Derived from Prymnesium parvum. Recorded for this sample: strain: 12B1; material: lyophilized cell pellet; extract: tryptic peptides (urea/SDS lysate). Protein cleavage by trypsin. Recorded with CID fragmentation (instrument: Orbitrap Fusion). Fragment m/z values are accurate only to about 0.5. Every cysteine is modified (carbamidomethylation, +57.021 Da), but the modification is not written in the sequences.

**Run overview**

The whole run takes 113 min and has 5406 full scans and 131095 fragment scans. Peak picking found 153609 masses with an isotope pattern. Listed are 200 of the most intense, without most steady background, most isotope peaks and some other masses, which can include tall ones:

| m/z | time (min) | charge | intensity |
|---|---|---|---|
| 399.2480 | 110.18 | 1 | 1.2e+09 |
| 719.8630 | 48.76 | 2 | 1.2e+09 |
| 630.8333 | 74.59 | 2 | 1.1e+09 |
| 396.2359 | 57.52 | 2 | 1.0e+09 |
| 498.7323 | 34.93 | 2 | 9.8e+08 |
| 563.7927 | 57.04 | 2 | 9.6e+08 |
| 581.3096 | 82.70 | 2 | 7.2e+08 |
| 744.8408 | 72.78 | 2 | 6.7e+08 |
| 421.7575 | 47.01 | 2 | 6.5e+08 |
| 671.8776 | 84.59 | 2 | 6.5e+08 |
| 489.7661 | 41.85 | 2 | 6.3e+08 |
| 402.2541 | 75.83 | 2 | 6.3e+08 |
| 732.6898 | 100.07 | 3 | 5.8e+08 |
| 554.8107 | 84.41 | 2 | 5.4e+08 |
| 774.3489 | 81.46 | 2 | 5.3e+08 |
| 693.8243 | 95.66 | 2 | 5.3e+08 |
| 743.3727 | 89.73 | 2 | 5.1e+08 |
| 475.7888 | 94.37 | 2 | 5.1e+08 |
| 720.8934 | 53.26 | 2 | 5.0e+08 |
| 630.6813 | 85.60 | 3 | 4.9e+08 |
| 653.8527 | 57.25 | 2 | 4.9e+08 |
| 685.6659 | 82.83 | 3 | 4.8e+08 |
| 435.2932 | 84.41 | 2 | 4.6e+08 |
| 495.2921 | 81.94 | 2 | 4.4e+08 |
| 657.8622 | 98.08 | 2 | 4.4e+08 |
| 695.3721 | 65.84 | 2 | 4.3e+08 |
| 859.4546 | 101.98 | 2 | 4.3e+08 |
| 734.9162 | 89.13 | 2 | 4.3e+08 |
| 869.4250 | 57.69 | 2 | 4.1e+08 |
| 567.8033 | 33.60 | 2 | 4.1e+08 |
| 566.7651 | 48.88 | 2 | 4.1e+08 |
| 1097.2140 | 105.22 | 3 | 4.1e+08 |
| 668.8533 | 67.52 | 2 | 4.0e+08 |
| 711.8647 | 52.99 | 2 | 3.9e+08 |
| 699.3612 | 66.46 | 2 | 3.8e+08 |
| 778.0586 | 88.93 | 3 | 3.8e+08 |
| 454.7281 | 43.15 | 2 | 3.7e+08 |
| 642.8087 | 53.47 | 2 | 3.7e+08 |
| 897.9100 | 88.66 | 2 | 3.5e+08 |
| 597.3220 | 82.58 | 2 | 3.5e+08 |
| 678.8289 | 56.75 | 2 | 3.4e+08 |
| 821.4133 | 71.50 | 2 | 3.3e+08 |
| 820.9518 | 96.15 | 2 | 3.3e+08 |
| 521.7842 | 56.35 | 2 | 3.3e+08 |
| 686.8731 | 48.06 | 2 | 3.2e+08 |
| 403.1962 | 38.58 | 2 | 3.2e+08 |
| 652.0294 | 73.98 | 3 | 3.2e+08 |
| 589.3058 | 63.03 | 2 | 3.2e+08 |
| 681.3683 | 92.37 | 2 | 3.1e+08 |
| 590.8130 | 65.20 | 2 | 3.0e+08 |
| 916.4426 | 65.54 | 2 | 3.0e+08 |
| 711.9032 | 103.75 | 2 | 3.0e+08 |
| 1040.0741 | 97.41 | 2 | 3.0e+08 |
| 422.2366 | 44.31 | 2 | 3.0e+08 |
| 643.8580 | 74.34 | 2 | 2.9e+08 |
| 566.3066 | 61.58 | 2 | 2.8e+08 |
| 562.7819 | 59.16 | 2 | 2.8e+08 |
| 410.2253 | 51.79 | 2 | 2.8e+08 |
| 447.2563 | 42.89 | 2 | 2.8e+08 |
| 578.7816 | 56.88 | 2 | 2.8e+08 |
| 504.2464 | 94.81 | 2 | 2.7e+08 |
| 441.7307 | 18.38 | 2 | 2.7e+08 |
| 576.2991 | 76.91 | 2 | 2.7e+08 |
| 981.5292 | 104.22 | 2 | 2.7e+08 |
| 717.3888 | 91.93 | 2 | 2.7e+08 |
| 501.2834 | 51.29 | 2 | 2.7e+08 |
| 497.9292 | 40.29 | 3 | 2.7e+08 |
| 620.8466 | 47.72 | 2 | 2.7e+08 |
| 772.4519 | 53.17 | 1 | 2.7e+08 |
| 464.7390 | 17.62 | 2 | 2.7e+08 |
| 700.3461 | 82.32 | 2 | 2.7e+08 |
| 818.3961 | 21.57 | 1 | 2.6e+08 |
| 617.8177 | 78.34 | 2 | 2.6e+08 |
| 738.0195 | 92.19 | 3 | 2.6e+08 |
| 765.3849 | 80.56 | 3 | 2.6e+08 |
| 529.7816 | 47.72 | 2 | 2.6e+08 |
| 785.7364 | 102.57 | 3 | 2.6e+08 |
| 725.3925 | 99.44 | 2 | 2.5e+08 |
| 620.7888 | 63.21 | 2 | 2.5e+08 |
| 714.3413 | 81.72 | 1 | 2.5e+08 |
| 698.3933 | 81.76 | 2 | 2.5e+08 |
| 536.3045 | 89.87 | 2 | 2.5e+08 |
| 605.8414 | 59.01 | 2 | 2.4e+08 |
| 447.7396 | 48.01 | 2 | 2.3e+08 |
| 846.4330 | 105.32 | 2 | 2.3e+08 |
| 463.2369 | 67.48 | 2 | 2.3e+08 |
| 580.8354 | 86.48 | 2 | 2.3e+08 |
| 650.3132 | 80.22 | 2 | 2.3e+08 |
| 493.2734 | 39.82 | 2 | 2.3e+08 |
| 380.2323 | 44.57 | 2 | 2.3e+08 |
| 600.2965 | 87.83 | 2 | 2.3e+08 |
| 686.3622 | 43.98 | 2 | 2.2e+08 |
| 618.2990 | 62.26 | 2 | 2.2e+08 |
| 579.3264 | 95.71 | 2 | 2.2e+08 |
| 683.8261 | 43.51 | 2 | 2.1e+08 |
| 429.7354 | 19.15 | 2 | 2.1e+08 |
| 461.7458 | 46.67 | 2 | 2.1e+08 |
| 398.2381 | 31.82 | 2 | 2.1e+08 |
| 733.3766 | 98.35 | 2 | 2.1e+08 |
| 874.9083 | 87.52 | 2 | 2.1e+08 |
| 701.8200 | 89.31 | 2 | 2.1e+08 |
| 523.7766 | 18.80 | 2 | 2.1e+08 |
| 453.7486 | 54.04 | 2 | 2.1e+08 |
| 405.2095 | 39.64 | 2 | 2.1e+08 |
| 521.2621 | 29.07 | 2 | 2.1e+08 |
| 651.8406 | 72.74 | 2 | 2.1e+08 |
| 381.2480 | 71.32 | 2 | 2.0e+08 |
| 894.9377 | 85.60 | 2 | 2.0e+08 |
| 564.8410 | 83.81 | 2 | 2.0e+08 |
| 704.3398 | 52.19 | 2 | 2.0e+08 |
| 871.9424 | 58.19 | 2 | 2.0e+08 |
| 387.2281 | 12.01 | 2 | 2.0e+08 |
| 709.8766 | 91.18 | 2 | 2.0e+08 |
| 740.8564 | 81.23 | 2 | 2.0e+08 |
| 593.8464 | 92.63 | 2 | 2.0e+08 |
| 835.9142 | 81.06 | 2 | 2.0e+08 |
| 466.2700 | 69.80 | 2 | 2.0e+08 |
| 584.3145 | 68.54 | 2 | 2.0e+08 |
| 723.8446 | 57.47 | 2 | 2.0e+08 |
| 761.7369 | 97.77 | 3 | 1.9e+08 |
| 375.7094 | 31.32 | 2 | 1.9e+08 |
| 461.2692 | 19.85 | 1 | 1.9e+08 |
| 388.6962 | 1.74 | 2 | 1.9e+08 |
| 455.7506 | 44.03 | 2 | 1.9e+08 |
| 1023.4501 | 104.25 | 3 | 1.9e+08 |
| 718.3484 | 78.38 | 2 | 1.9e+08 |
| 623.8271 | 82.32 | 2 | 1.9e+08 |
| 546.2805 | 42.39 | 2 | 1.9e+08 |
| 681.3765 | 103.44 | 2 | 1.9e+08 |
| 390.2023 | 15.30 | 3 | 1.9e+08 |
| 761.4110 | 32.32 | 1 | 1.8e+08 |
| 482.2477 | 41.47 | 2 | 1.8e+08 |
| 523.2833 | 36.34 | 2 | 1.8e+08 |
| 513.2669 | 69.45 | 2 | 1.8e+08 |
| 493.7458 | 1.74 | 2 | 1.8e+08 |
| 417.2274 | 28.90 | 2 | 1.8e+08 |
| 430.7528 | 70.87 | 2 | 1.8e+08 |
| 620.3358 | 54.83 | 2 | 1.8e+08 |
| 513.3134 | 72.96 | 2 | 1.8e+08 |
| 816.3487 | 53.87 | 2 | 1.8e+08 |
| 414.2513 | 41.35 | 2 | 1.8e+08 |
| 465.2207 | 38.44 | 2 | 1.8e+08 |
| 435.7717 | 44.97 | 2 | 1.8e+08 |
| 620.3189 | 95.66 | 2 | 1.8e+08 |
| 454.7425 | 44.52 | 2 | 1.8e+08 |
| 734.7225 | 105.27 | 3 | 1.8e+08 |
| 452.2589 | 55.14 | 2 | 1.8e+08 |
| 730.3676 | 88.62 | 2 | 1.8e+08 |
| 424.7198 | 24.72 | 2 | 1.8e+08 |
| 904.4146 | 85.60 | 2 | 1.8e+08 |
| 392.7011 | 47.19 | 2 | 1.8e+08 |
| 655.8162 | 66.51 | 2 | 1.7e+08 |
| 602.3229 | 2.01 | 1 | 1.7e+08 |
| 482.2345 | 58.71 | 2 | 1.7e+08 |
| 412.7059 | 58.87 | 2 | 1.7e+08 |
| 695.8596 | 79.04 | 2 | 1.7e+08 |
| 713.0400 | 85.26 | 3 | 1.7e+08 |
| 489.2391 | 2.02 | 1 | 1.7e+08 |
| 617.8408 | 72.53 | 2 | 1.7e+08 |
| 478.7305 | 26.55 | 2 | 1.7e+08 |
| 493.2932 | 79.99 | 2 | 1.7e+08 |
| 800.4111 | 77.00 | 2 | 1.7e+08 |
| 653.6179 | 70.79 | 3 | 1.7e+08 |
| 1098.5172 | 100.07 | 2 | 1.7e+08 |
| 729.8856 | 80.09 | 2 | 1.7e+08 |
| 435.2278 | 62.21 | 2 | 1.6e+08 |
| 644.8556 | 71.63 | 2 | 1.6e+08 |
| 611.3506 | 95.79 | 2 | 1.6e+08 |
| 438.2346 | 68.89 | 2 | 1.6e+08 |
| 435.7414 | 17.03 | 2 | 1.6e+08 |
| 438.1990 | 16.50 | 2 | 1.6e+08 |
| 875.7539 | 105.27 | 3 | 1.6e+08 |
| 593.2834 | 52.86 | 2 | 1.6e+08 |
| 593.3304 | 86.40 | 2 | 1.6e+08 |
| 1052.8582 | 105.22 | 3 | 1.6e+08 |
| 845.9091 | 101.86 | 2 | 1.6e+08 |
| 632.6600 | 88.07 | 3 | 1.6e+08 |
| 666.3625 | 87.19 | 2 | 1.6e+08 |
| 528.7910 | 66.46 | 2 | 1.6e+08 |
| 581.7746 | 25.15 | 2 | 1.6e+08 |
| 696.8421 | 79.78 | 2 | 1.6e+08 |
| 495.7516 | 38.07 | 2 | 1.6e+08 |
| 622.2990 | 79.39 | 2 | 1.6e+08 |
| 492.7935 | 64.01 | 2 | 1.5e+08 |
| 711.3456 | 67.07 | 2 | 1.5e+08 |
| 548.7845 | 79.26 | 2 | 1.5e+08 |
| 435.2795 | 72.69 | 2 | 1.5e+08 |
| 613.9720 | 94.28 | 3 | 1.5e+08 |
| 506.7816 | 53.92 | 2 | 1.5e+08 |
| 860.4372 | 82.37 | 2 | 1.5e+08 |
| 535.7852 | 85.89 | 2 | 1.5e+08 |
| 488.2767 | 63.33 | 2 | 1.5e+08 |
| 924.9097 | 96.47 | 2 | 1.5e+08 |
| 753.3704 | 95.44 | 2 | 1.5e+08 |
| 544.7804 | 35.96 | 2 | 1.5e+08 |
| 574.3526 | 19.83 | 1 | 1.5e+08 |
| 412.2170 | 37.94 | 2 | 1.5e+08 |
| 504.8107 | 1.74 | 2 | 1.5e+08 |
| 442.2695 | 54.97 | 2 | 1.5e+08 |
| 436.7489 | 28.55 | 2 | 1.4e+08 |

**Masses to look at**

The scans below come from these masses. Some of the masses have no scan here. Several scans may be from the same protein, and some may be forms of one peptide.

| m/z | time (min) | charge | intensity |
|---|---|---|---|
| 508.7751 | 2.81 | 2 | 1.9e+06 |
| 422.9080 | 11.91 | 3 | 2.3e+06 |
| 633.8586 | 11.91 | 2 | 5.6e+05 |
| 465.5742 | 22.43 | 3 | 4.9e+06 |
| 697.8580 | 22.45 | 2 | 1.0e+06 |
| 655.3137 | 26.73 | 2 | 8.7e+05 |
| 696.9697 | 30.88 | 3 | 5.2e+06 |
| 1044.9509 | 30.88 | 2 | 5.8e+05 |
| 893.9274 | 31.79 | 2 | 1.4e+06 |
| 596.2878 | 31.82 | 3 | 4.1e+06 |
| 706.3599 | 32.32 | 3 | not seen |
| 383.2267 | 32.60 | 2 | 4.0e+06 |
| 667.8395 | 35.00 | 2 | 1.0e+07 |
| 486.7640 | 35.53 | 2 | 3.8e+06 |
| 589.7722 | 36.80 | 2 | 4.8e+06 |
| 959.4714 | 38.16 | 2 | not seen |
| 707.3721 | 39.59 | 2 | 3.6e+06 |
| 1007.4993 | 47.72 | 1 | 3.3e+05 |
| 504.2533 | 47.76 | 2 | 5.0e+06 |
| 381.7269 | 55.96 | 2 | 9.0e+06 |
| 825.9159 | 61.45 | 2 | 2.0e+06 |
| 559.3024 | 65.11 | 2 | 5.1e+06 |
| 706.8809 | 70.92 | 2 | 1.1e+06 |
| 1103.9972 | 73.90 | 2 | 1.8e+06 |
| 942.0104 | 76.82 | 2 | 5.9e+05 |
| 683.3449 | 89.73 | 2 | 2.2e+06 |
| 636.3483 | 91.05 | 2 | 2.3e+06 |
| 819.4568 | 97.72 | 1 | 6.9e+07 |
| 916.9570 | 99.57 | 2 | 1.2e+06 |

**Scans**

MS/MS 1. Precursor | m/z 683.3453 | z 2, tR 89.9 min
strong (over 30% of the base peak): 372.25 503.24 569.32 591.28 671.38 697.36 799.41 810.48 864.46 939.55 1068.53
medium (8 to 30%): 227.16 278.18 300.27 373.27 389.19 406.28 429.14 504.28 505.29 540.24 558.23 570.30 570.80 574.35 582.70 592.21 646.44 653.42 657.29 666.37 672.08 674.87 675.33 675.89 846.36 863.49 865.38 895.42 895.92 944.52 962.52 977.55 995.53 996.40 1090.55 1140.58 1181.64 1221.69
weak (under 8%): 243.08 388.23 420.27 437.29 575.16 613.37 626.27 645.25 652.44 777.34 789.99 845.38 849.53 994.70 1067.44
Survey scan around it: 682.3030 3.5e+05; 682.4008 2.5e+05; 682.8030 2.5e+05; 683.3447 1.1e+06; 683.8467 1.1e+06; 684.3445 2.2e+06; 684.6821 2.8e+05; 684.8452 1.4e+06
Fragment ions:
227.16 b2
372.25 y3
373.27 y3 M+1
503.24 y4 or b4
574.35 y5
575.16 y5 M+1
645.25 y6
863.49 y8 or b8
994.70 b9
Leading candidate: LLFESMAAMPQK, 0.90
From: NAD(P)(+)--arginine ADP-ribosyltransferase (AB1Y20_013272, A0AB34IL50)

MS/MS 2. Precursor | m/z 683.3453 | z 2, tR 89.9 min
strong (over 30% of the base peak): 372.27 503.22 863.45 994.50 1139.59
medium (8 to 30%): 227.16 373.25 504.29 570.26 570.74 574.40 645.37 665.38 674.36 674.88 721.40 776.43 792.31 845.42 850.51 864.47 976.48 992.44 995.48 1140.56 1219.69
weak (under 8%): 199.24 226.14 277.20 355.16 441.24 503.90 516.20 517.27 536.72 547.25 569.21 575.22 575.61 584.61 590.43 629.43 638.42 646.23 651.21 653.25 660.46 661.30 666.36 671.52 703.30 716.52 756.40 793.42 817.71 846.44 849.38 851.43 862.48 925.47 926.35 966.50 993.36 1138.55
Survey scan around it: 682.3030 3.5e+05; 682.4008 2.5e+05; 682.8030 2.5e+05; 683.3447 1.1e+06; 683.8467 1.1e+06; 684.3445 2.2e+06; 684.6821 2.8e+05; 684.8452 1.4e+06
Same precursor as scan 1 and at about the same time. Recurring here: scan 1's b2, b9, y3, y5 and y6.
Fragment ions:
199.24 a2
227.16 b2
355.16 y3-NH3
372.27 y3
373.25 y3 M+1
503.22 y4 or b4
570.26 y10^2+
574.40 y5
575.22 y5 M+1
590.43 b5
645.37 y6
646.23 y6 M+1
674.36 prec-H2O^2+
703.30 b6-H2O
721.40 b6
776.43 y7
792.31 b7
793.42 b7 M+1
845.42 b8-H2O or y8-H2O
863.45 y8
864.47 y8 M+1
966.50 a9
976.48 b9-H2O
992.44 y9
993.36 y9 M+1
994.50 b9
995.48 b9 M+1
1139.59 y10
1140.56 y10 M+1
1219.69 b11
Leading candidate: LLFESMAAMPQK, 0.99
From: NAD(P)(+)--arginine ADP-ribosyltransferase (AB1Y20_013272, A0AB34IL50)

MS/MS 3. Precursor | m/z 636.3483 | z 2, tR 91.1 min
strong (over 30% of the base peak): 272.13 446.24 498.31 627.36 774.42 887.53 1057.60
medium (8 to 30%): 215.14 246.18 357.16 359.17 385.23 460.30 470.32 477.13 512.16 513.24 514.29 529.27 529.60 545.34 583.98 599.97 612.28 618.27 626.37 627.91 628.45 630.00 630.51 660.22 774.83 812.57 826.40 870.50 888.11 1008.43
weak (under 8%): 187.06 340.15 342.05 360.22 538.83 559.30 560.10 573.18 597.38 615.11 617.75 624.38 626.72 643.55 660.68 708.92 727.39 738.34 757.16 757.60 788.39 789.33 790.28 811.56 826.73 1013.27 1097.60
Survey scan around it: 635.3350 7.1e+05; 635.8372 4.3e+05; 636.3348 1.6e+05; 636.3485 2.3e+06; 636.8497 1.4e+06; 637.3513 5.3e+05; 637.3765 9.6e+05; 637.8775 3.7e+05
Fragment ions:
187.06 a2
215.14 b2
246.18 y2
272.13 b3
357.16 a4
359.17 y3
385.23 b4
446.24 y4
470.32 a5
498.31 b5
529.27 y10^2+
545.34 y5
612.28 b6
627.36 prec-H2O^2+
727.39 b7
774.42 y7
826.40 b8
870.50 y8-NH3
887.53 y8
1057.60 y10
1097.60 b11
Leading candidate: DVGLLNDVSIAR, 0.99
From: Uncharacterized protein (AB1Y20_003127, A0AB34J9X9)

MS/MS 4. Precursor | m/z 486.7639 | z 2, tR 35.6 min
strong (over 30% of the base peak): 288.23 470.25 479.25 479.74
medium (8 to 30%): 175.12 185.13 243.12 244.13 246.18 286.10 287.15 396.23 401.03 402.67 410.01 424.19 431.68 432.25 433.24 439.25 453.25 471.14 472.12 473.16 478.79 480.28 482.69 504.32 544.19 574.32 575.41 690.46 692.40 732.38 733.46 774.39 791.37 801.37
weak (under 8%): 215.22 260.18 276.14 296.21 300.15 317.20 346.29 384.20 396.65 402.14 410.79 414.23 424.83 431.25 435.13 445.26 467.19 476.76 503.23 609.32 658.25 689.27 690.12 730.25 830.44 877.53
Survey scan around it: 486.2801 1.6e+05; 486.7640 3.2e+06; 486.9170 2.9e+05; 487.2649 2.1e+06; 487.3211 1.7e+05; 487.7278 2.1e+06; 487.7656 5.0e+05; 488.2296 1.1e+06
Fragment ions: no assignments
Leading candidate: unknown

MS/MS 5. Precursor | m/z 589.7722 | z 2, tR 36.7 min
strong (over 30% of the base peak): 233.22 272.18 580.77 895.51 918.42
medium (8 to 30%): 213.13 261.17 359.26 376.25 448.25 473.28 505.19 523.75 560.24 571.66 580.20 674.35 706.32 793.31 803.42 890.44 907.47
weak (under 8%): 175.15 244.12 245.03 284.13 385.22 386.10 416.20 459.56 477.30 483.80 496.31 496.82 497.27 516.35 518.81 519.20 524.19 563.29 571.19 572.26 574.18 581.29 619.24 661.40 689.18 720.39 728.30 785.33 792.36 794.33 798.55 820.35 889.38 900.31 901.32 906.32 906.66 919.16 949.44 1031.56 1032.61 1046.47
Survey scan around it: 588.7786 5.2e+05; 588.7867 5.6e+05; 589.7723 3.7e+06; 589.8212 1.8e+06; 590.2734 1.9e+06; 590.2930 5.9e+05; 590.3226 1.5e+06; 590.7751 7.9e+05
Fragment ions:
175.15 y1
233.22 a2
261.17 b2
272.18 y2
359.26 y3
376.25 b3
416.20 y4
473.28 y5
477.30 a4
505.19 b4
516.35 y10^2+
560.24 y6
580.77 prec-H2O^2+
619.24 b5
674.35 y7
706.32 b6
785.33 y8-H2O
792.36 a8
803.42 y8
820.35 b8
889.38 b9-H2O
890.44 b9-NH3
900.31 y9-H2O
901.32 y9-NH3
907.47 b9
918.42 y9
1031.56 y10
1032.61 y10 M+1
Leading candidate: FLDENSGGSPR, 0.99
From: Uncharacterized protein (AB1Y20_006439, A0AB34IY52)

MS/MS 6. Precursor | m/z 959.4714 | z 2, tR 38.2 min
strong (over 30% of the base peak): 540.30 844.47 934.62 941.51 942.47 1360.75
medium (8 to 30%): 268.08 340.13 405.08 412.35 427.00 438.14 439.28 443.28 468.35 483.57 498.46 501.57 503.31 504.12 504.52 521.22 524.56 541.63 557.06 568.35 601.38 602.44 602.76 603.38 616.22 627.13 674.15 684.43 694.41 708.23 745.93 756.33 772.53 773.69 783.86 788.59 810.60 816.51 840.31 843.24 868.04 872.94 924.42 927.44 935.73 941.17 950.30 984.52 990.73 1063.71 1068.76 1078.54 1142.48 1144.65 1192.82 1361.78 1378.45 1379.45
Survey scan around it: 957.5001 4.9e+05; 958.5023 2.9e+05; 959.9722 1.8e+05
Fragment ions:
443.28 y4
540.30 y5 or b5-H2O
708.23 b7-H2O
934.62 y9
935.73 y9 M+1
984.52 b9
1063.71 y10
1192.82 y11
1360.75 y13
1361.78 y13 M+1
Leading candidate: AEVEEPAEEPPAEPPAKK, 0.90
From: NAD(P)(+)--arginine ADP-ribosyltransferase (AB1Y20_013272, A0AB34IL50)

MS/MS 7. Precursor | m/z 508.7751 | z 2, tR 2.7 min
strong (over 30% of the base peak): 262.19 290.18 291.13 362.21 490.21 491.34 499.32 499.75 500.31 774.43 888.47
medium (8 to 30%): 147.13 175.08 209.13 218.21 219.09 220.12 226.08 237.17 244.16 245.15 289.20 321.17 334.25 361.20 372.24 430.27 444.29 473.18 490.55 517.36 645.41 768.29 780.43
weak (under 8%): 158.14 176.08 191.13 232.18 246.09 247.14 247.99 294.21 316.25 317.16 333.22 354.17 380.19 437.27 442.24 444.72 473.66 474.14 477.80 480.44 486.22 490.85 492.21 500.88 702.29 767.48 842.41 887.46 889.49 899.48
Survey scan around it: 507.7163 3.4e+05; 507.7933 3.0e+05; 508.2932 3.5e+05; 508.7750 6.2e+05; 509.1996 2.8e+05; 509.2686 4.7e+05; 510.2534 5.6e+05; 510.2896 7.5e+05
Fragment ions:
158.14 y1-NH3
175.08 y1
226.08 b2-NH3
354.17 b3-H2O
372.24 b3
430.27 y4
444.72 y8^2+
499.75 prec-H2O^2+
517.36 y5
645.41 y6
774.43 y7
842.41 b8
888.47 y8
889.49 y8 M+1
Leading candidate: KNEQSAALR, 0.99
From: Uncharacterized protein (AB1Y20_006439, A0AB34IY52)

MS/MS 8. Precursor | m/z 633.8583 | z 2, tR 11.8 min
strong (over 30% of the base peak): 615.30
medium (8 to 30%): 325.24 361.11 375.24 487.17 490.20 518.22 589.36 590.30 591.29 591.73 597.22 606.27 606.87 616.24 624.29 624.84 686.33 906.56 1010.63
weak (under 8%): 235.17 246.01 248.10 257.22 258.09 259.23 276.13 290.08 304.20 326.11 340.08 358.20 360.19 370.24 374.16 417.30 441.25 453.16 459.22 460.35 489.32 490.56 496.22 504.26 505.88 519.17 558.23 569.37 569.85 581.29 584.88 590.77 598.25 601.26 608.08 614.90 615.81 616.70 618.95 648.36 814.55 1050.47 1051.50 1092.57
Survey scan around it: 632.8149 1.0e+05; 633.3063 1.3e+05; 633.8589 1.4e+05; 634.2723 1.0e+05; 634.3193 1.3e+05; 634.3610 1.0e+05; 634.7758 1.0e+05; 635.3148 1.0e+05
Fragment ions:
257.22 b3
290.08 y2
361.11 y3
453.16 b5
459.22 y4-NH3
581.29 b6
589.36 y5
624.84 prec-H2O^2+
686.33 y6
814.55 y7
906.56 b9
1010.63 y9
1092.57 b11
Leading candidate: AGKPVKPLDADR, 0.99
From: NAD(P)(+)--arginine ADP-ribosyltransferase (AB1Y20_013272, A0AB34IL50)

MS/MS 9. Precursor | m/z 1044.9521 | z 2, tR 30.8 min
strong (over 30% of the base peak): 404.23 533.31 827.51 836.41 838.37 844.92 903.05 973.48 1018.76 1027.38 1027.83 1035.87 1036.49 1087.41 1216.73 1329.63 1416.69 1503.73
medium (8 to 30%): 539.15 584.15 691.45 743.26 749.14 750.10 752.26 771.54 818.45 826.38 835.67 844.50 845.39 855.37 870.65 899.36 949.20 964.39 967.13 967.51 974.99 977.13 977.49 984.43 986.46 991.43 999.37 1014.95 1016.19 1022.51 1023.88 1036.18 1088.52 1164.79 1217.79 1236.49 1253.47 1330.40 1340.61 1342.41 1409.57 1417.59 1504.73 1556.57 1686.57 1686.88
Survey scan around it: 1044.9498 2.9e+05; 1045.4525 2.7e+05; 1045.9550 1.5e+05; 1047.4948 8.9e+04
Fragment ions:
404.23 y4
533.31 y5
743.26 b8-NH3
818.45 y8-H2O
836.41 y8
844.92 y16^2+
845.39 a9
855.37 b9-H2O
967.13 y18^2+
973.48 y9
984.43 b10-H2O
986.46 y19-H2O^2+
1035.87 prec-H2O^2+
1087.41 y10
1088.52 y10 M+1
1216.73 y11
1217.79 y11 M+1
1236.49 b12-NH3
1253.47 b12
1329.63 y12
1340.61 b13
1409.57 b14-H2O
1416.69 y13
1417.59 y13 M+1
1503.73 y14
1504.73 y14 M+1
1556.57 b15
Leading candidate: VGEDGQSSLENHSSEEGATR, 0.99
From: NAD(P)(+)--arginine ADP-ribosyltransferase (AB1Y20_013272, A0AB34IL50)

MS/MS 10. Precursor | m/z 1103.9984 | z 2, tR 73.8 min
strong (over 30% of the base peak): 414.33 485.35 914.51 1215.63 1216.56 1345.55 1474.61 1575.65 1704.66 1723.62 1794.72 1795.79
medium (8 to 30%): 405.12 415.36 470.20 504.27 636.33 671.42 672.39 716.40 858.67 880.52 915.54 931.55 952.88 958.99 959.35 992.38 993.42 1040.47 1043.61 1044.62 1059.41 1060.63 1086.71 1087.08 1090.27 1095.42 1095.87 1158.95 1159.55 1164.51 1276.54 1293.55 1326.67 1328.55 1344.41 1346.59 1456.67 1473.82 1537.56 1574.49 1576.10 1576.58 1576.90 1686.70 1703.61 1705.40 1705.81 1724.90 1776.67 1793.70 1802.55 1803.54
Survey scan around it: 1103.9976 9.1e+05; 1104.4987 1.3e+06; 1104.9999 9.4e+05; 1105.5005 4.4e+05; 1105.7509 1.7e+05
Fragment ions:
405.12 b3
414.33 y4
415.36 y4 M+1
485.35 y5
504.27 b4
671.42 y7
716.40 b6-H2O
914.51 y10
915.54 y10 M+1
992.38 b8
1043.61 y11
1164.51 b10
1215.63 y13
1276.54 b11-NH3
1293.55 b11
1456.67 y15-NH3
1473.82 y15
1575.65 b15-H2O
1686.70 y17-NH3
1704.66 b16-H2O
1776.67 b17-NH3
1793.70 b17
Leading candidate: YQLVETEEGDEGGEGEAPLGK, 0.99
From: NAD(P)(+)--arginine ADP-ribosyltransferase (AB1Y20_013272, A0AB34IL50)

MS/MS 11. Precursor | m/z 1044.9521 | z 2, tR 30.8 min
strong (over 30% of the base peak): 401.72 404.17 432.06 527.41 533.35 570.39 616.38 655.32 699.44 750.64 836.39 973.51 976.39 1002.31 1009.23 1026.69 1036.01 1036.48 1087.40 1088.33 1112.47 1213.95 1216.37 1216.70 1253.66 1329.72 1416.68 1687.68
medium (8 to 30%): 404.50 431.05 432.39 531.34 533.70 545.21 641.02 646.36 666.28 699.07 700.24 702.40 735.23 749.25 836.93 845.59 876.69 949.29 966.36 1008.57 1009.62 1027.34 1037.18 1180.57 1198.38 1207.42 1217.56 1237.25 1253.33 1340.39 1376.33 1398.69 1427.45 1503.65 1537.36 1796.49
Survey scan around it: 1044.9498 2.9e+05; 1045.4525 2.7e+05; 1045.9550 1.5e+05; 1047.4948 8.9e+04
Same precursor as scan 9 and at about the same time. Shared peaks include that scan's y5, y8, y9, y10, y11, y12, y13 and y14.
Fragment ions:
404.17 y4
533.35 y5
655.32 b7-H2O
749.25 y7
836.39 y8
973.51 y9
1002.31 b10
1036.01 prec-H2O^2+
1087.40 y10
1088.33 y10 M+1
1216.37 y11
1253.66 b12
1329.72 y12
1340.39 b13
1398.69 y13-H2O
1416.68 y13
1427.45 b14
1503.65 y14
Leading candidate: VGEDGQSSLENHSSEEGATR, 0.99
From: NAD(P)(+)--arginine ADP-ribosyltransferase (AB1Y20_013272, A0AB34IL50)

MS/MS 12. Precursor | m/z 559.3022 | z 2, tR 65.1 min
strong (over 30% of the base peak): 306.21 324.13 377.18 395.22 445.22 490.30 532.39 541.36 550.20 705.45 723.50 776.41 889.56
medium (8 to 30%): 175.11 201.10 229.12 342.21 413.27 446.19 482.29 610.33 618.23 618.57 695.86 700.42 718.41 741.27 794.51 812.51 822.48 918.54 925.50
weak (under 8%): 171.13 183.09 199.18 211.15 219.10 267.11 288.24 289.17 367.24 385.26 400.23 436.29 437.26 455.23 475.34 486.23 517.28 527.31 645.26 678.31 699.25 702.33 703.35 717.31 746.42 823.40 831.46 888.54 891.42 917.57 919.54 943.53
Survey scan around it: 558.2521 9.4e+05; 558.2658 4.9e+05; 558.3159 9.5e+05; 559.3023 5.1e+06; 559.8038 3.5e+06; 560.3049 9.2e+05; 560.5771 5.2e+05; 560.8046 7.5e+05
Fragment ions:
175.11 y1
201.10 a2
211.15 b2-H2O
229.12 b2
288.24 y2-H2O
306.21 y2
324.13 b3-H2O
342.21 b3
377.18 y3
385.26 a4
395.22 b4-H2O
413.27 b4
445.22 y8^2+
482.29 b5-H2O
490.30 y4
550.20 prec-H2O^2+
610.33 b6-H2O
618.23 y5
705.45 y6
723.50 b7-H2O
776.41 y7
794.51 b8-H2O
812.51 b8
889.56 y8
925.50 b9-H2O
943.53 b9
Leading candidate: EVLASQLAMR, 0.99
From: Uncharacterized protein (AB1Y20_006439, A0AB34IY52)

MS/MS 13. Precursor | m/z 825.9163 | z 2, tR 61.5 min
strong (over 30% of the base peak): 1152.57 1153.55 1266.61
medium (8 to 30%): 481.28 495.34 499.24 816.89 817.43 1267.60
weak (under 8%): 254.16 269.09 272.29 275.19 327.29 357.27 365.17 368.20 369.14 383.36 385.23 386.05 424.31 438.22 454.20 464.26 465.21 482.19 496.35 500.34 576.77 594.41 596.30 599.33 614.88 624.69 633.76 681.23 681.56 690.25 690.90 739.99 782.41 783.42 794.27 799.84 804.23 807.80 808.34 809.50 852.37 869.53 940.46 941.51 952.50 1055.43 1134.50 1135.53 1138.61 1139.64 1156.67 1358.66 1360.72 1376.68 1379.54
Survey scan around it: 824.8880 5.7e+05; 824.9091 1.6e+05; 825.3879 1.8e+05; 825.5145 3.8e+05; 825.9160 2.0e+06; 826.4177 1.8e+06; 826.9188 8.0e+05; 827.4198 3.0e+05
Fragment ions:
254.16 b3-H2O
272.29 b3
275.19 y3
357.27 a4
368.20 b4-NH3
385.23 b4
438.22 y4
481.28 b5-H2O
495.34 y5
496.35 y5 M+1
499.24 b5
500.34 b5 M+1
576.77 y12^2+
594.41 y6
596.30 b6
633.76 y13^2+
739.99 y15^2+
782.41 y8
783.42 y8 M+1
816.89 prec-H2O^2+
852.37 b9-NH3
869.53 b9
940.46 y10
941.51 y10 M+1
952.50 b10-H2O
1134.50 y12-H2O
1138.61 b12-H2O
1139.64 b12-NH3
1152.57 y12
1153.55 y12 M+1
1156.67 b12
1266.61 y13
1267.60 y13 M+1
1358.66 b14-H2O
1376.68 b14
Leading candidate: ATVLNPDGTTSVGYAGK, 0.99
From: Uncharacterized protein (AB1Y20_003127, A0AB34J9X9)

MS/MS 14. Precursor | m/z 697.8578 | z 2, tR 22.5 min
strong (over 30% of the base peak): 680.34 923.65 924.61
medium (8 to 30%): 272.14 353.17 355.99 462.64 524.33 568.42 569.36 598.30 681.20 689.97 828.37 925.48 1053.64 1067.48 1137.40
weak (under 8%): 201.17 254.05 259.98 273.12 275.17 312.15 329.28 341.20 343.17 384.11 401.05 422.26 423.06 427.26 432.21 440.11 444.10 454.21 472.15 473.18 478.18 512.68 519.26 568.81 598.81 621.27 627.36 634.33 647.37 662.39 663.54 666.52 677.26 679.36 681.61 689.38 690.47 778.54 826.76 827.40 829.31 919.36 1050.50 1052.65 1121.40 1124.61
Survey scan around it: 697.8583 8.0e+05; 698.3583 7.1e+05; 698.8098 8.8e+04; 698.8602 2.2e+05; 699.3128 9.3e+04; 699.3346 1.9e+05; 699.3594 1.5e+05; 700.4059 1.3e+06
Fragment ions:
201.17 b2
254.05 b3-H2O
272.14 b3
275.17 y2
343.17 b4
462.64 y8^2+
472.15 b5
568.42 y5
569.36 b6
598.30 y11^2+
680.34 b7-H2O
681.20 b7-H2O M+1
827.40 b8
923.65 y8
924.61 b9
925.48 b9 M+1
1052.65 y9
Leading candidate: AEAAEPEEPPVKK, 0.99
From: NAD(P)(+)--arginine ADP-ribosyltransferase (AB1Y20_013272, A0AB34IL50)

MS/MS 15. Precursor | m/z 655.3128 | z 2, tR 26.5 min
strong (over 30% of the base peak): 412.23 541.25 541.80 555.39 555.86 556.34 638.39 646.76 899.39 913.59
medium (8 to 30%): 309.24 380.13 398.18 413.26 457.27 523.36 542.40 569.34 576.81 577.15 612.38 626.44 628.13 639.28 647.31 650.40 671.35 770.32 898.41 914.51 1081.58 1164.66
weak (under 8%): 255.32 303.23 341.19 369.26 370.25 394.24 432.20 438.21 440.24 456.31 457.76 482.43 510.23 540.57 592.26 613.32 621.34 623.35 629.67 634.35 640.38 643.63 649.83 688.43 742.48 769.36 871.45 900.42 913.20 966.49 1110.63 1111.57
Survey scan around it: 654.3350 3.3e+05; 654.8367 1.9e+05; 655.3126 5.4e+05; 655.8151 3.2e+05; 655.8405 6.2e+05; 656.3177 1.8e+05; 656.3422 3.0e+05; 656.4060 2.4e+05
Fragment ions:
341.19 a4
369.26 b4
394.24 y4-H2O
412.23 y4
440.24 b5
523.36 y5-H2O
541.25 y5
555.39 y11^2+
569.34 b6
612.38 a7
646.76 prec-H2O^2+
769.36 b8
898.41 b9
Leading candidate: AEPAAEAEEPPAK, 0.99
From: NAD(P)(+)--arginine ADP-ribosyltransferase (AB1Y20_013272, A0AB34IL50)

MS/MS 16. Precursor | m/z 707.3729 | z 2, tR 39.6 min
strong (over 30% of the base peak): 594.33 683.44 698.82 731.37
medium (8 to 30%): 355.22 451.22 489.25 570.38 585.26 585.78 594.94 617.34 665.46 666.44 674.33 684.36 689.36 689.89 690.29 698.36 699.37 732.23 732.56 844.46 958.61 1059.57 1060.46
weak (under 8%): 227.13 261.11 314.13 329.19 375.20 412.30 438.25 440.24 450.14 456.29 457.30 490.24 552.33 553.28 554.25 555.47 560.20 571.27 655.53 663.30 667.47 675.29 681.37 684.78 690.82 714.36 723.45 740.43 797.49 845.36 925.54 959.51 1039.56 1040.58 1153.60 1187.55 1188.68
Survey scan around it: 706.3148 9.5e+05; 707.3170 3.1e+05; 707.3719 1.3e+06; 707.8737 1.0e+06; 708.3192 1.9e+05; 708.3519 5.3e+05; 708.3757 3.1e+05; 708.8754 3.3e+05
Fragment ions:
227.13 b2
261.11 y2
355.22 b3
375.20 y3
438.25 b4-H2O
456.29 b4
489.25 y4
490.24 y4 M+1
552.33 b5-H2O
560.20 y5
570.38 b5
571.27 b5 M+1
594.33 y12^2+
617.34 y6
655.53 a6
665.46 b6-H2O
666.44 b6-NH3
667.47 b6-NH3 M+1
674.33 y7
675.29 y7 M+1
683.44 b6
684.36 b6 M+1
698.82 prec-H2O^2+
714.36 y8-NH3
723.45 b7-NH3
731.37 y8
732.23 y8 M+1
740.43 b7
797.49 b8
844.46 y9
845.36 y9 M+1
925.54 b10
958.61 y10
959.51 y10 M+1
1039.56 b11
1040.58 b11 M+1
1059.57 y11
1060.46 y11 M+1
1153.60 b12
1187.55 y12
1188.68 y12 M+1
Leading candidate: LLQTNIGGGANNNK, 0.99
From: NAD(P)(+)--arginine ADP-ribosyltransferase (AB1Y20_013272, A0AB34IL50)

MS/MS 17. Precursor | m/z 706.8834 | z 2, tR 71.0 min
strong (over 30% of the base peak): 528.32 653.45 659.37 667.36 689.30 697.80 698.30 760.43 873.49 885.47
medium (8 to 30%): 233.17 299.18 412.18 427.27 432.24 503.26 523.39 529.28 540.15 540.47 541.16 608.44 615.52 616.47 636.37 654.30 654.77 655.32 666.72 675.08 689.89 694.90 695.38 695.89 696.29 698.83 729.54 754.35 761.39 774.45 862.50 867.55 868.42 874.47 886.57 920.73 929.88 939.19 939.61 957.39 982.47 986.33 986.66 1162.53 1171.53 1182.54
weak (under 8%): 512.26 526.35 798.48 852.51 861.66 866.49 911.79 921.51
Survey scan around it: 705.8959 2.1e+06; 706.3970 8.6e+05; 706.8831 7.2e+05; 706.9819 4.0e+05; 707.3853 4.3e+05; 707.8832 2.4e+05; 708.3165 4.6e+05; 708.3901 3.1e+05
Fragment ions:
427.27 b4
512.26 a5
523.39 b5-NH3
528.32 y4
529.28 y4 M+1
540.47 b5
636.37 b6-NH3
653.45 b6
654.30 b6 M+1
659.37 y5
698.30 prec-H2O^2+
754.35 b7
760.43 y6
761.39 y6 M+1
867.55 b8-H2O
868.42 b8-NH3
873.49 y7
874.47 y7 M+1
885.47 b8
886.57 b8 M+1
982.47 b9
986.66 y8
1171.53 y10
Leading candidate: LQNALITMPQQR, 0.99
From: HotDog ACOT-type domain-containing protein (AB1Y20_022004, A0AB34JHP6)

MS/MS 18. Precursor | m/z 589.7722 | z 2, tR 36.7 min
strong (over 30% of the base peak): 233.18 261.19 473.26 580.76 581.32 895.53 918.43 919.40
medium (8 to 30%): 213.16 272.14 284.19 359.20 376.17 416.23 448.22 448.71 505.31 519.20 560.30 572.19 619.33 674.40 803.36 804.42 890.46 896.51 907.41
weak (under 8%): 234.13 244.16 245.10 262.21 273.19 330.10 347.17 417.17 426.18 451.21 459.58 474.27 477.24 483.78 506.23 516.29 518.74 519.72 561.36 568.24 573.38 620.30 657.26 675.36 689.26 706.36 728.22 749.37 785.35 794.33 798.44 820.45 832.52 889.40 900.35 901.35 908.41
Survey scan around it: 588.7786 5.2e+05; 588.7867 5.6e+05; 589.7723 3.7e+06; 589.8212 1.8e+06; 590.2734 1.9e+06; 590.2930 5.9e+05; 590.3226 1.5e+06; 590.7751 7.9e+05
Same precursor as scan 5 and at about the same time. Shared peaks include that scan's y3, y4, y5, y6, y7, y8, y9 and y10^2+.
Fragment ions:
233.18 a2
261.19 b2
272.14 y2
359.20 y3
376.17 b3
416.23 y4
417.17 y4 M+1
473.26 y5
474.27 y5 M+1
477.24 a4
505.31 b4
506.23 b4 M+1
516.29 y10^2+
560.30 y6
561.36 y6 M+1
580.76 prec-H2O^2+
619.33 b5
620.30 b5 M+1
657.26 y7-NH3
674.40 y7
675.36 y7 M+1
689.26 b6-NH3
706.36 b6
785.35 y8-H2O
803.36 y8
804.42 y8 M+1
820.45 b8
889.40 b9-H2O
890.46 b9-NH3
900.35 y9-H2O
901.35 y9-NH3
907.41 b9
908.41 b9 M+1
918.43 y9
919.40 y9 M+1
Leading candidate: FLDENSGGSPR, 0.99
From: Uncharacterized protein (AB1Y20_006439, A0AB34IY52)

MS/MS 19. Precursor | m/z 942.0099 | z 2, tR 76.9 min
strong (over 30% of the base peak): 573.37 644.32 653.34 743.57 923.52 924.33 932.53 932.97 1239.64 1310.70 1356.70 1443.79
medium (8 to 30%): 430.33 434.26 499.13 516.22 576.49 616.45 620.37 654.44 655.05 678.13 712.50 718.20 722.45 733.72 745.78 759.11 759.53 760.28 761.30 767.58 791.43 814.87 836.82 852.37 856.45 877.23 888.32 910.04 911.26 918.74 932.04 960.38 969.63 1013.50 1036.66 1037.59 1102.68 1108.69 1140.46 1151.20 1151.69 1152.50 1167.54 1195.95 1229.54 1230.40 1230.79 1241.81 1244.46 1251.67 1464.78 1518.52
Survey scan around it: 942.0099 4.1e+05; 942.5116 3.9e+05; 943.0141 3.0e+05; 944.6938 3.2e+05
Fragment ions:
516.22 y6
573.37 y7
644.32 y8
722.45 y16^2+
743.57 y9
856.45 y10
932.97 prec-H2O^2+
969.63 y11
1140.46 b12
1239.64 b13
1310.70 b14
1356.70 y15
1443.79 y16
1464.78 b16
Leading candidate: VVAAVSGNTDILVAGPGAGSK, 0.90
From: NAD(P)(+)--arginine ADP-ribosyltransferase (AB1Y20_013272, A0AB34IL50)

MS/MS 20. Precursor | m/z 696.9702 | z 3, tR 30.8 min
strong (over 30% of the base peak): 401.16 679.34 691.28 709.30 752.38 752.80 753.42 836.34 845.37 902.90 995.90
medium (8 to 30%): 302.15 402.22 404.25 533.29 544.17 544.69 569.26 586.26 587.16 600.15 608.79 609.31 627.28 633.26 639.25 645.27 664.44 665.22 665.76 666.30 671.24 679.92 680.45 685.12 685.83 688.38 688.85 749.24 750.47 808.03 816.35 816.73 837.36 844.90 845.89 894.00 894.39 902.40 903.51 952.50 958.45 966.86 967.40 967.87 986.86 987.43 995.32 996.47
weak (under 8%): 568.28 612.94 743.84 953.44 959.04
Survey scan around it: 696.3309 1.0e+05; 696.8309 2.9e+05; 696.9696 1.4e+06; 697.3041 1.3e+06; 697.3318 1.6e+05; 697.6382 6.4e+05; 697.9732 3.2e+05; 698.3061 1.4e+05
The same neutral mass as scan 9, at another charge and at about the same time. The peaks in common include that scan's y4, y5, y8, y16^2+ and y18^2+.
Fragment ions:
401.16 b4
402.22 b4 M+1
404.25 y4
533.29 y5
544.17 y10^2+
568.28 b6-H2O
569.26 b6-NH3
586.26 b6
608.79 y11^2+
627.28 b12^2+
665.22 y12^2+
691.28 prec-H2O^3+
709.30 y13^2+
749.24 y7
752.80 y14^2+
816.73 y15^2+
836.34 y8
837.36 y8 M+1
845.37 y16^2+
902.40 y17^2+
966.86 y18^2+
995.90 y19^2+
Leading candidate: VGEDGQSSLENHSSEEGATR, 0.99
From: NAD(P)(+)--arginine ADP-ribosyltransferase (AB1Y20_013272, A0AB34IL50)

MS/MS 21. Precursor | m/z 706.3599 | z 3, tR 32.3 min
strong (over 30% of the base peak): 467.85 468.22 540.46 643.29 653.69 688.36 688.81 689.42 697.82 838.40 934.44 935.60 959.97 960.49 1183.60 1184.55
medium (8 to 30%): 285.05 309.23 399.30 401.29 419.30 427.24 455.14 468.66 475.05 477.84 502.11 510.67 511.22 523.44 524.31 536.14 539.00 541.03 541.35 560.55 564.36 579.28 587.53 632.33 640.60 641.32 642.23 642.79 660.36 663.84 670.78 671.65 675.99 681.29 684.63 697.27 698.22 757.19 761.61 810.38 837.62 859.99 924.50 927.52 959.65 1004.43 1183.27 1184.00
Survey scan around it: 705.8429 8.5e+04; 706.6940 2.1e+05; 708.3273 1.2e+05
Fragment ions:
467.85 y9^2+
523.44 y5-NH3 or y10-H2O^2+
540.46 y5
689.42 b13^2+
810.38 y15^2+
837.62 y8
838.40 b16^2+
934.44 y9
959.97 y18^2+
1183.60 b11
Leading candidate: AKAEVEEPAEEPPAEPPAKK, 0.90
From: NAD(P)(+)--arginine ADP-ribosyltransferase (AB1Y20_013272, A0AB34IL50)

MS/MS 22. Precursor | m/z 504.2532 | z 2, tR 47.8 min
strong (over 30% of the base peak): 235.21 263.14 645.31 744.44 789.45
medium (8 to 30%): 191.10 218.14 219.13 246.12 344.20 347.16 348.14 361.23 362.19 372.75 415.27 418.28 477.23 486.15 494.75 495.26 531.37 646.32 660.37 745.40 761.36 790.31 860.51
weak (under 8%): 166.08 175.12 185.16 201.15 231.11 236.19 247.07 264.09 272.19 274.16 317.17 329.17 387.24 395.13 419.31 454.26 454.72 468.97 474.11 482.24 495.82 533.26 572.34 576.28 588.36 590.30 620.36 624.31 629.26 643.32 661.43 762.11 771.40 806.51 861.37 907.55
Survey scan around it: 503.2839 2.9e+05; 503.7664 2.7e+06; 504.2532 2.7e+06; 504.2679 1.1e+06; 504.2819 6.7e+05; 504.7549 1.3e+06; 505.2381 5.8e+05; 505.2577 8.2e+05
Fragment ions:
191.10 a2
218.14 y2
219.13 b2
329.17 y3-H2O
347.16 y3
348.14 b3
418.28 y4
419.31 y4 M+1
477.23 b4
495.26 prec-H2O^2+
531.37 y5
572.34 b5-H2O
590.30 b5
660.37 y6
771.40 y7-H2O
789.45 y7
860.51 y8
861.37 b8
Leading candidate: FAEELAEAK, 0.99
From: Uncharacterized protein (AB1Y20_006439, A0AB34IY52)

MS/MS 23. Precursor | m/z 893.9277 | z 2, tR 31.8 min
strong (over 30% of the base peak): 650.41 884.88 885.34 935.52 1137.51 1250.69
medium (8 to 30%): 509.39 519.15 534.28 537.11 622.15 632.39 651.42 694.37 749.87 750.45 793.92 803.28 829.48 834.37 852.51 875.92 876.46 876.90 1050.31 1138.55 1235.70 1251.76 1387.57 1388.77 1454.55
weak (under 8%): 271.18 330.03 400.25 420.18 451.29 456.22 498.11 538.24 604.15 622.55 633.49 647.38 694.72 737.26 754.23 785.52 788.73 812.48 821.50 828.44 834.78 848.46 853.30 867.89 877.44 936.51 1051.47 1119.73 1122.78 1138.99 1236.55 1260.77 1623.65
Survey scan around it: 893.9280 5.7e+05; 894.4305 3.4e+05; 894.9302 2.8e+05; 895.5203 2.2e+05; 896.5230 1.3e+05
Fragment ions:
400.25 b4
420.18 y4
509.39 a5
519.15 b5-H2O
534.28 y5
537.11 b5
538.24 b5 M+1
622.15 a6
632.39 b6-H2O
647.38 y6
650.41 b6
651.42 b6 M+1
694.37 y13^2+
737.26 b7
793.92 y15^2+
821.50 y8
829.48 y16^2+
834.37 b8-H2O
852.51 b8
884.88 prec-H2O^2+
935.52 y9
936.51 y9 M+1
1050.31 y10
1051.47 y10 M+1
1119.73 y11-H2O
1137.51 y11
1138.55 y11 M+1
1235.70 b12-H2O
1250.69 y12
1251.76 y12 M+1
1387.57 y13
1388.77 y13 M+1
1454.55 b14
1623.65 b16-NH3
Leading candidate: EAAQHISDNSSINSSVK, 0.99
From: NAD(P)(+)--arginine ADP-ribosyltransferase (AB1Y20_013272, A0AB34IL50)

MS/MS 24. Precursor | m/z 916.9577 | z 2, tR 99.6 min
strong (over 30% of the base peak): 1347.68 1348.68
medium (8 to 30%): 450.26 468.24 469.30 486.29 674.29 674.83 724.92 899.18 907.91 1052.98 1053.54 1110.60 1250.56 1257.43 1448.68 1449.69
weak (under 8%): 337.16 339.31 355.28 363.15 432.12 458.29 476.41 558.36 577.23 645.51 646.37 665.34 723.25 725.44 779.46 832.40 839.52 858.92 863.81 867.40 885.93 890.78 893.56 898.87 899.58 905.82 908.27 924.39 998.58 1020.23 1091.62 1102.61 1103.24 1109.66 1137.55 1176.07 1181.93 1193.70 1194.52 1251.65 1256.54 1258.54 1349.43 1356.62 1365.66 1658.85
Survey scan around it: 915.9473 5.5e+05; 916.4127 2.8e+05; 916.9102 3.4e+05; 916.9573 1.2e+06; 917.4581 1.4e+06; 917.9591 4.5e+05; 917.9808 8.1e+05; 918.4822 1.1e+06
Fragment ions:
432.12 y3
458.29 a5
468.24 b5-H2O
486.29 b5
674.29 y12^2+
724.92 y13^2+
907.91 prec-H2O^2+
924.39 y7
1193.70 y10
1250.56 y11
1251.65 y11 M+1
1347.68 y12
1348.68 y12 M+1
1448.68 y13
1449.69 y13 M+1
1658.85 b16
Leading candidate: IGTITPGPGDYDLTAWR, 0.99
From: PARP-type domain-containing protein (AB1Y20_004705, A0AB34J001)

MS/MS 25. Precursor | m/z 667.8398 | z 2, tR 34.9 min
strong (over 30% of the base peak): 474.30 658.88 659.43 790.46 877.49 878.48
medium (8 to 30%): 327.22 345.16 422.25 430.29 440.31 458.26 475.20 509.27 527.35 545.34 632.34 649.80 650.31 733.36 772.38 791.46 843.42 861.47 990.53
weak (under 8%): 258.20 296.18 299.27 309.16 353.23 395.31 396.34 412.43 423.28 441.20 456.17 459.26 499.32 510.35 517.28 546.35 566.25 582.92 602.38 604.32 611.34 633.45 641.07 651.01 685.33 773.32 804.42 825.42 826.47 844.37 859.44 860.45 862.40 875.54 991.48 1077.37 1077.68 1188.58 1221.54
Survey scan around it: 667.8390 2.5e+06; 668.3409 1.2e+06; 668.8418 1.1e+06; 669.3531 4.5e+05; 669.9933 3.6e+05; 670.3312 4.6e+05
Fragment ions:
327.22 b4-H2O
345.16 b4
430.29 a5
440.31 b5-H2O
441.20 b5-H2O M+1
458.26 b5
459.26 b5 M+1
474.30 y4
475.20 y4 M+1
517.28 a6
527.35 b6-H2O or y5-H2O
545.34 y5 or b6
582.92 y12^2+
602.38 b7
611.34 y13^2+
632.34 y6
633.45 y6 M+1
658.88 prec-H2O^2+
685.33 b8-H2O
733.36 y7
772.38 b9-H2O or y8-H2O
790.46 y8
791.46 y8 M+1
843.42 b10-H2O
844.37 b10-H2O M+1
859.44 y9-H2O
861.47 b10
862.40 b10 M+1
877.49 y9
878.48 y9 M+1
990.53 y10
991.48 y10 M+1
1077.68 y11
1188.58 b13
1221.54 y13
Leading candidate: IGSSISGTSAPTEK, 0.99
From: Uncharacterized protein (AB1Y20_006439, A0AB34IY52)

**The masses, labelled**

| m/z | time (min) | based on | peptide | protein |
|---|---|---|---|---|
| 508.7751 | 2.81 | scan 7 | KNEQSAALR | Uncharacterized protein (A0AB34IY52) |
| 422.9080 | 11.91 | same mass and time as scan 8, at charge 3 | AGKPVKPLDADR | NAD(P)(+)--arginine ADP-ribosyltransferase (A0AB34IL50) |
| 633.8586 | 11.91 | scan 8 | AGKPVKPLDADR | NAD(P)(+)--arginine ADP-ribosyltransferase (A0AB34IL50) |
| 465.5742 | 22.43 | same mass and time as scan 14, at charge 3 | AEAAEPEEPPVKK | NAD(P)(+)--arginine ADP-ribosyltransferase (A0AB34IL50) |
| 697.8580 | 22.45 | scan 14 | AEAAEPEEPPVKK | NAD(P)(+)--arginine ADP-ribosyltransferase (A0AB34IL50) |
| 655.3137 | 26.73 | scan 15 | AEPAAEAEEPPAK | NAD(P)(+)--arginine ADP-ribosyltransferase (A0AB34IL50) |
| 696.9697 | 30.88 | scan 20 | VGEDGQSSLENHSSEEGATR | NAD(P)(+)--arginine ADP-ribosyltransferase (A0AB34IL50) |
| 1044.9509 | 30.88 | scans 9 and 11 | VGEDGQSSLENHSSEEGATR | NAD(P)(+)--arginine ADP-ribosyltransferase (A0AB34IL50) |
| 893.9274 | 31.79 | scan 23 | EAAQHISDNSSINSSVK | NAD(P)(+)--arginine ADP-ribosyltransferase (A0AB34IL50) |
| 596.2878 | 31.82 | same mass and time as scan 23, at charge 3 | EAAQHISDNSSINSSVK | NAD(P)(+)--arginine ADP-ribosyltransferase (A0AB34IL50) |
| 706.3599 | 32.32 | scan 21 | AKAEVEEPAEEPPAEPPAKK | NAD(P)(+)--arginine ADP-ribosyltransferase (A0AB34IL50) |
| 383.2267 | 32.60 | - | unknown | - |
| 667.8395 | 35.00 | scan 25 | IGSSISGTSAPTEK | Uncharacterized protein (A0AB34IY52) |
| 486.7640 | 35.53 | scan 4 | unknown | - |
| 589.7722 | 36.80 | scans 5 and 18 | FLDENSGGSPR | Uncharacterized protein (A0AB34IY52) |
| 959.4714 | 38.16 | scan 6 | AEVEEPAEEPPAEPPAKK | NAD(P)(+)--arginine ADP-ribosyltransferase (A0AB34IL50) |
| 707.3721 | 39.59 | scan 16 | LLQTNIGGGANNNK | NAD(P)(+)--arginine ADP-ribosyltransferase (A0AB34IL50) |
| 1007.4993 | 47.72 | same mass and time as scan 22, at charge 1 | FAEELAEAK | Uncharacterized protein (A0AB34IY52) |
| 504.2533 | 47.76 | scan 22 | FAEELAEAK | Uncharacterized protein (A0AB34IY52) |
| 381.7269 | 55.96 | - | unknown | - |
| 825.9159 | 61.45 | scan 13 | ATVLNPDGTTSVGYAGK | Uncharacterized protein (A0AB34J9X9) |
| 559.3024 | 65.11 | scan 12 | EVLASQLAMR | Uncharacterized protein (A0AB34IY52) |
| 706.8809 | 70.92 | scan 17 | LQNALITMPQQR | HotDog ACOT-type domain-containing protein (A0AB34JHP6) |
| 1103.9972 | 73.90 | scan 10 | YQLVETEEGDEGGEGEAPLGK | NAD(P)(+)--arginine ADP-ribosyltransferase (A0AB34IL50) |
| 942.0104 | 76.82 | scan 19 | VVAAVSGNTDILVAGPGAGSK | NAD(P)(+)--arginine ADP-ribosyltransferase (A0AB34IL50) |
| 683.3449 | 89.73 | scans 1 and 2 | LLFESMAAMPQK | NAD(P)(+)--arginine ADP-ribosyltransferase (A0AB34IL50) |
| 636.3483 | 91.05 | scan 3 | DVGLLNDVSIAR | Uncharacterized protein (A0AB34J9X9) |
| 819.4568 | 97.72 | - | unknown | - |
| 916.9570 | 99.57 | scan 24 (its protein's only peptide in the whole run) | IGTITPGPGDYDLTAWR | PARP-type domain-containing protein (A0AB34J001) (rests on one peptide) |

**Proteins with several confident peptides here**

- Scans 1, 2, 6, 8, 9, 10, 11, 14, 15, 16, 19, 20, 21 and 23: 11 peptides of NAD(P)(+)--arginine ADP-ribosyltransferase (AB1Y20_013272, A0AB34IL50). These scans cover residues 32-52, 95-107, 112-131, 138-150, 209-222, 244-263, 292-312, 434-450, 460-471 and 507-518 of its 623 residues.
- Scans 3 and 13: 2 peptides of Uncharacterized protein (AB1Y20_003127, A0AB34J9X9). These scans cover residues 405-416 and 483-499 of its 608 residues.
- Scans 5, 7, 12, 18, 22 and 25: 5 peptides of Uncharacterized protein (AB1Y20_006439, A0AB34IY52). These scans cover residues 106-114, 121-130, 132-156 and 194-202 of its 289 residues.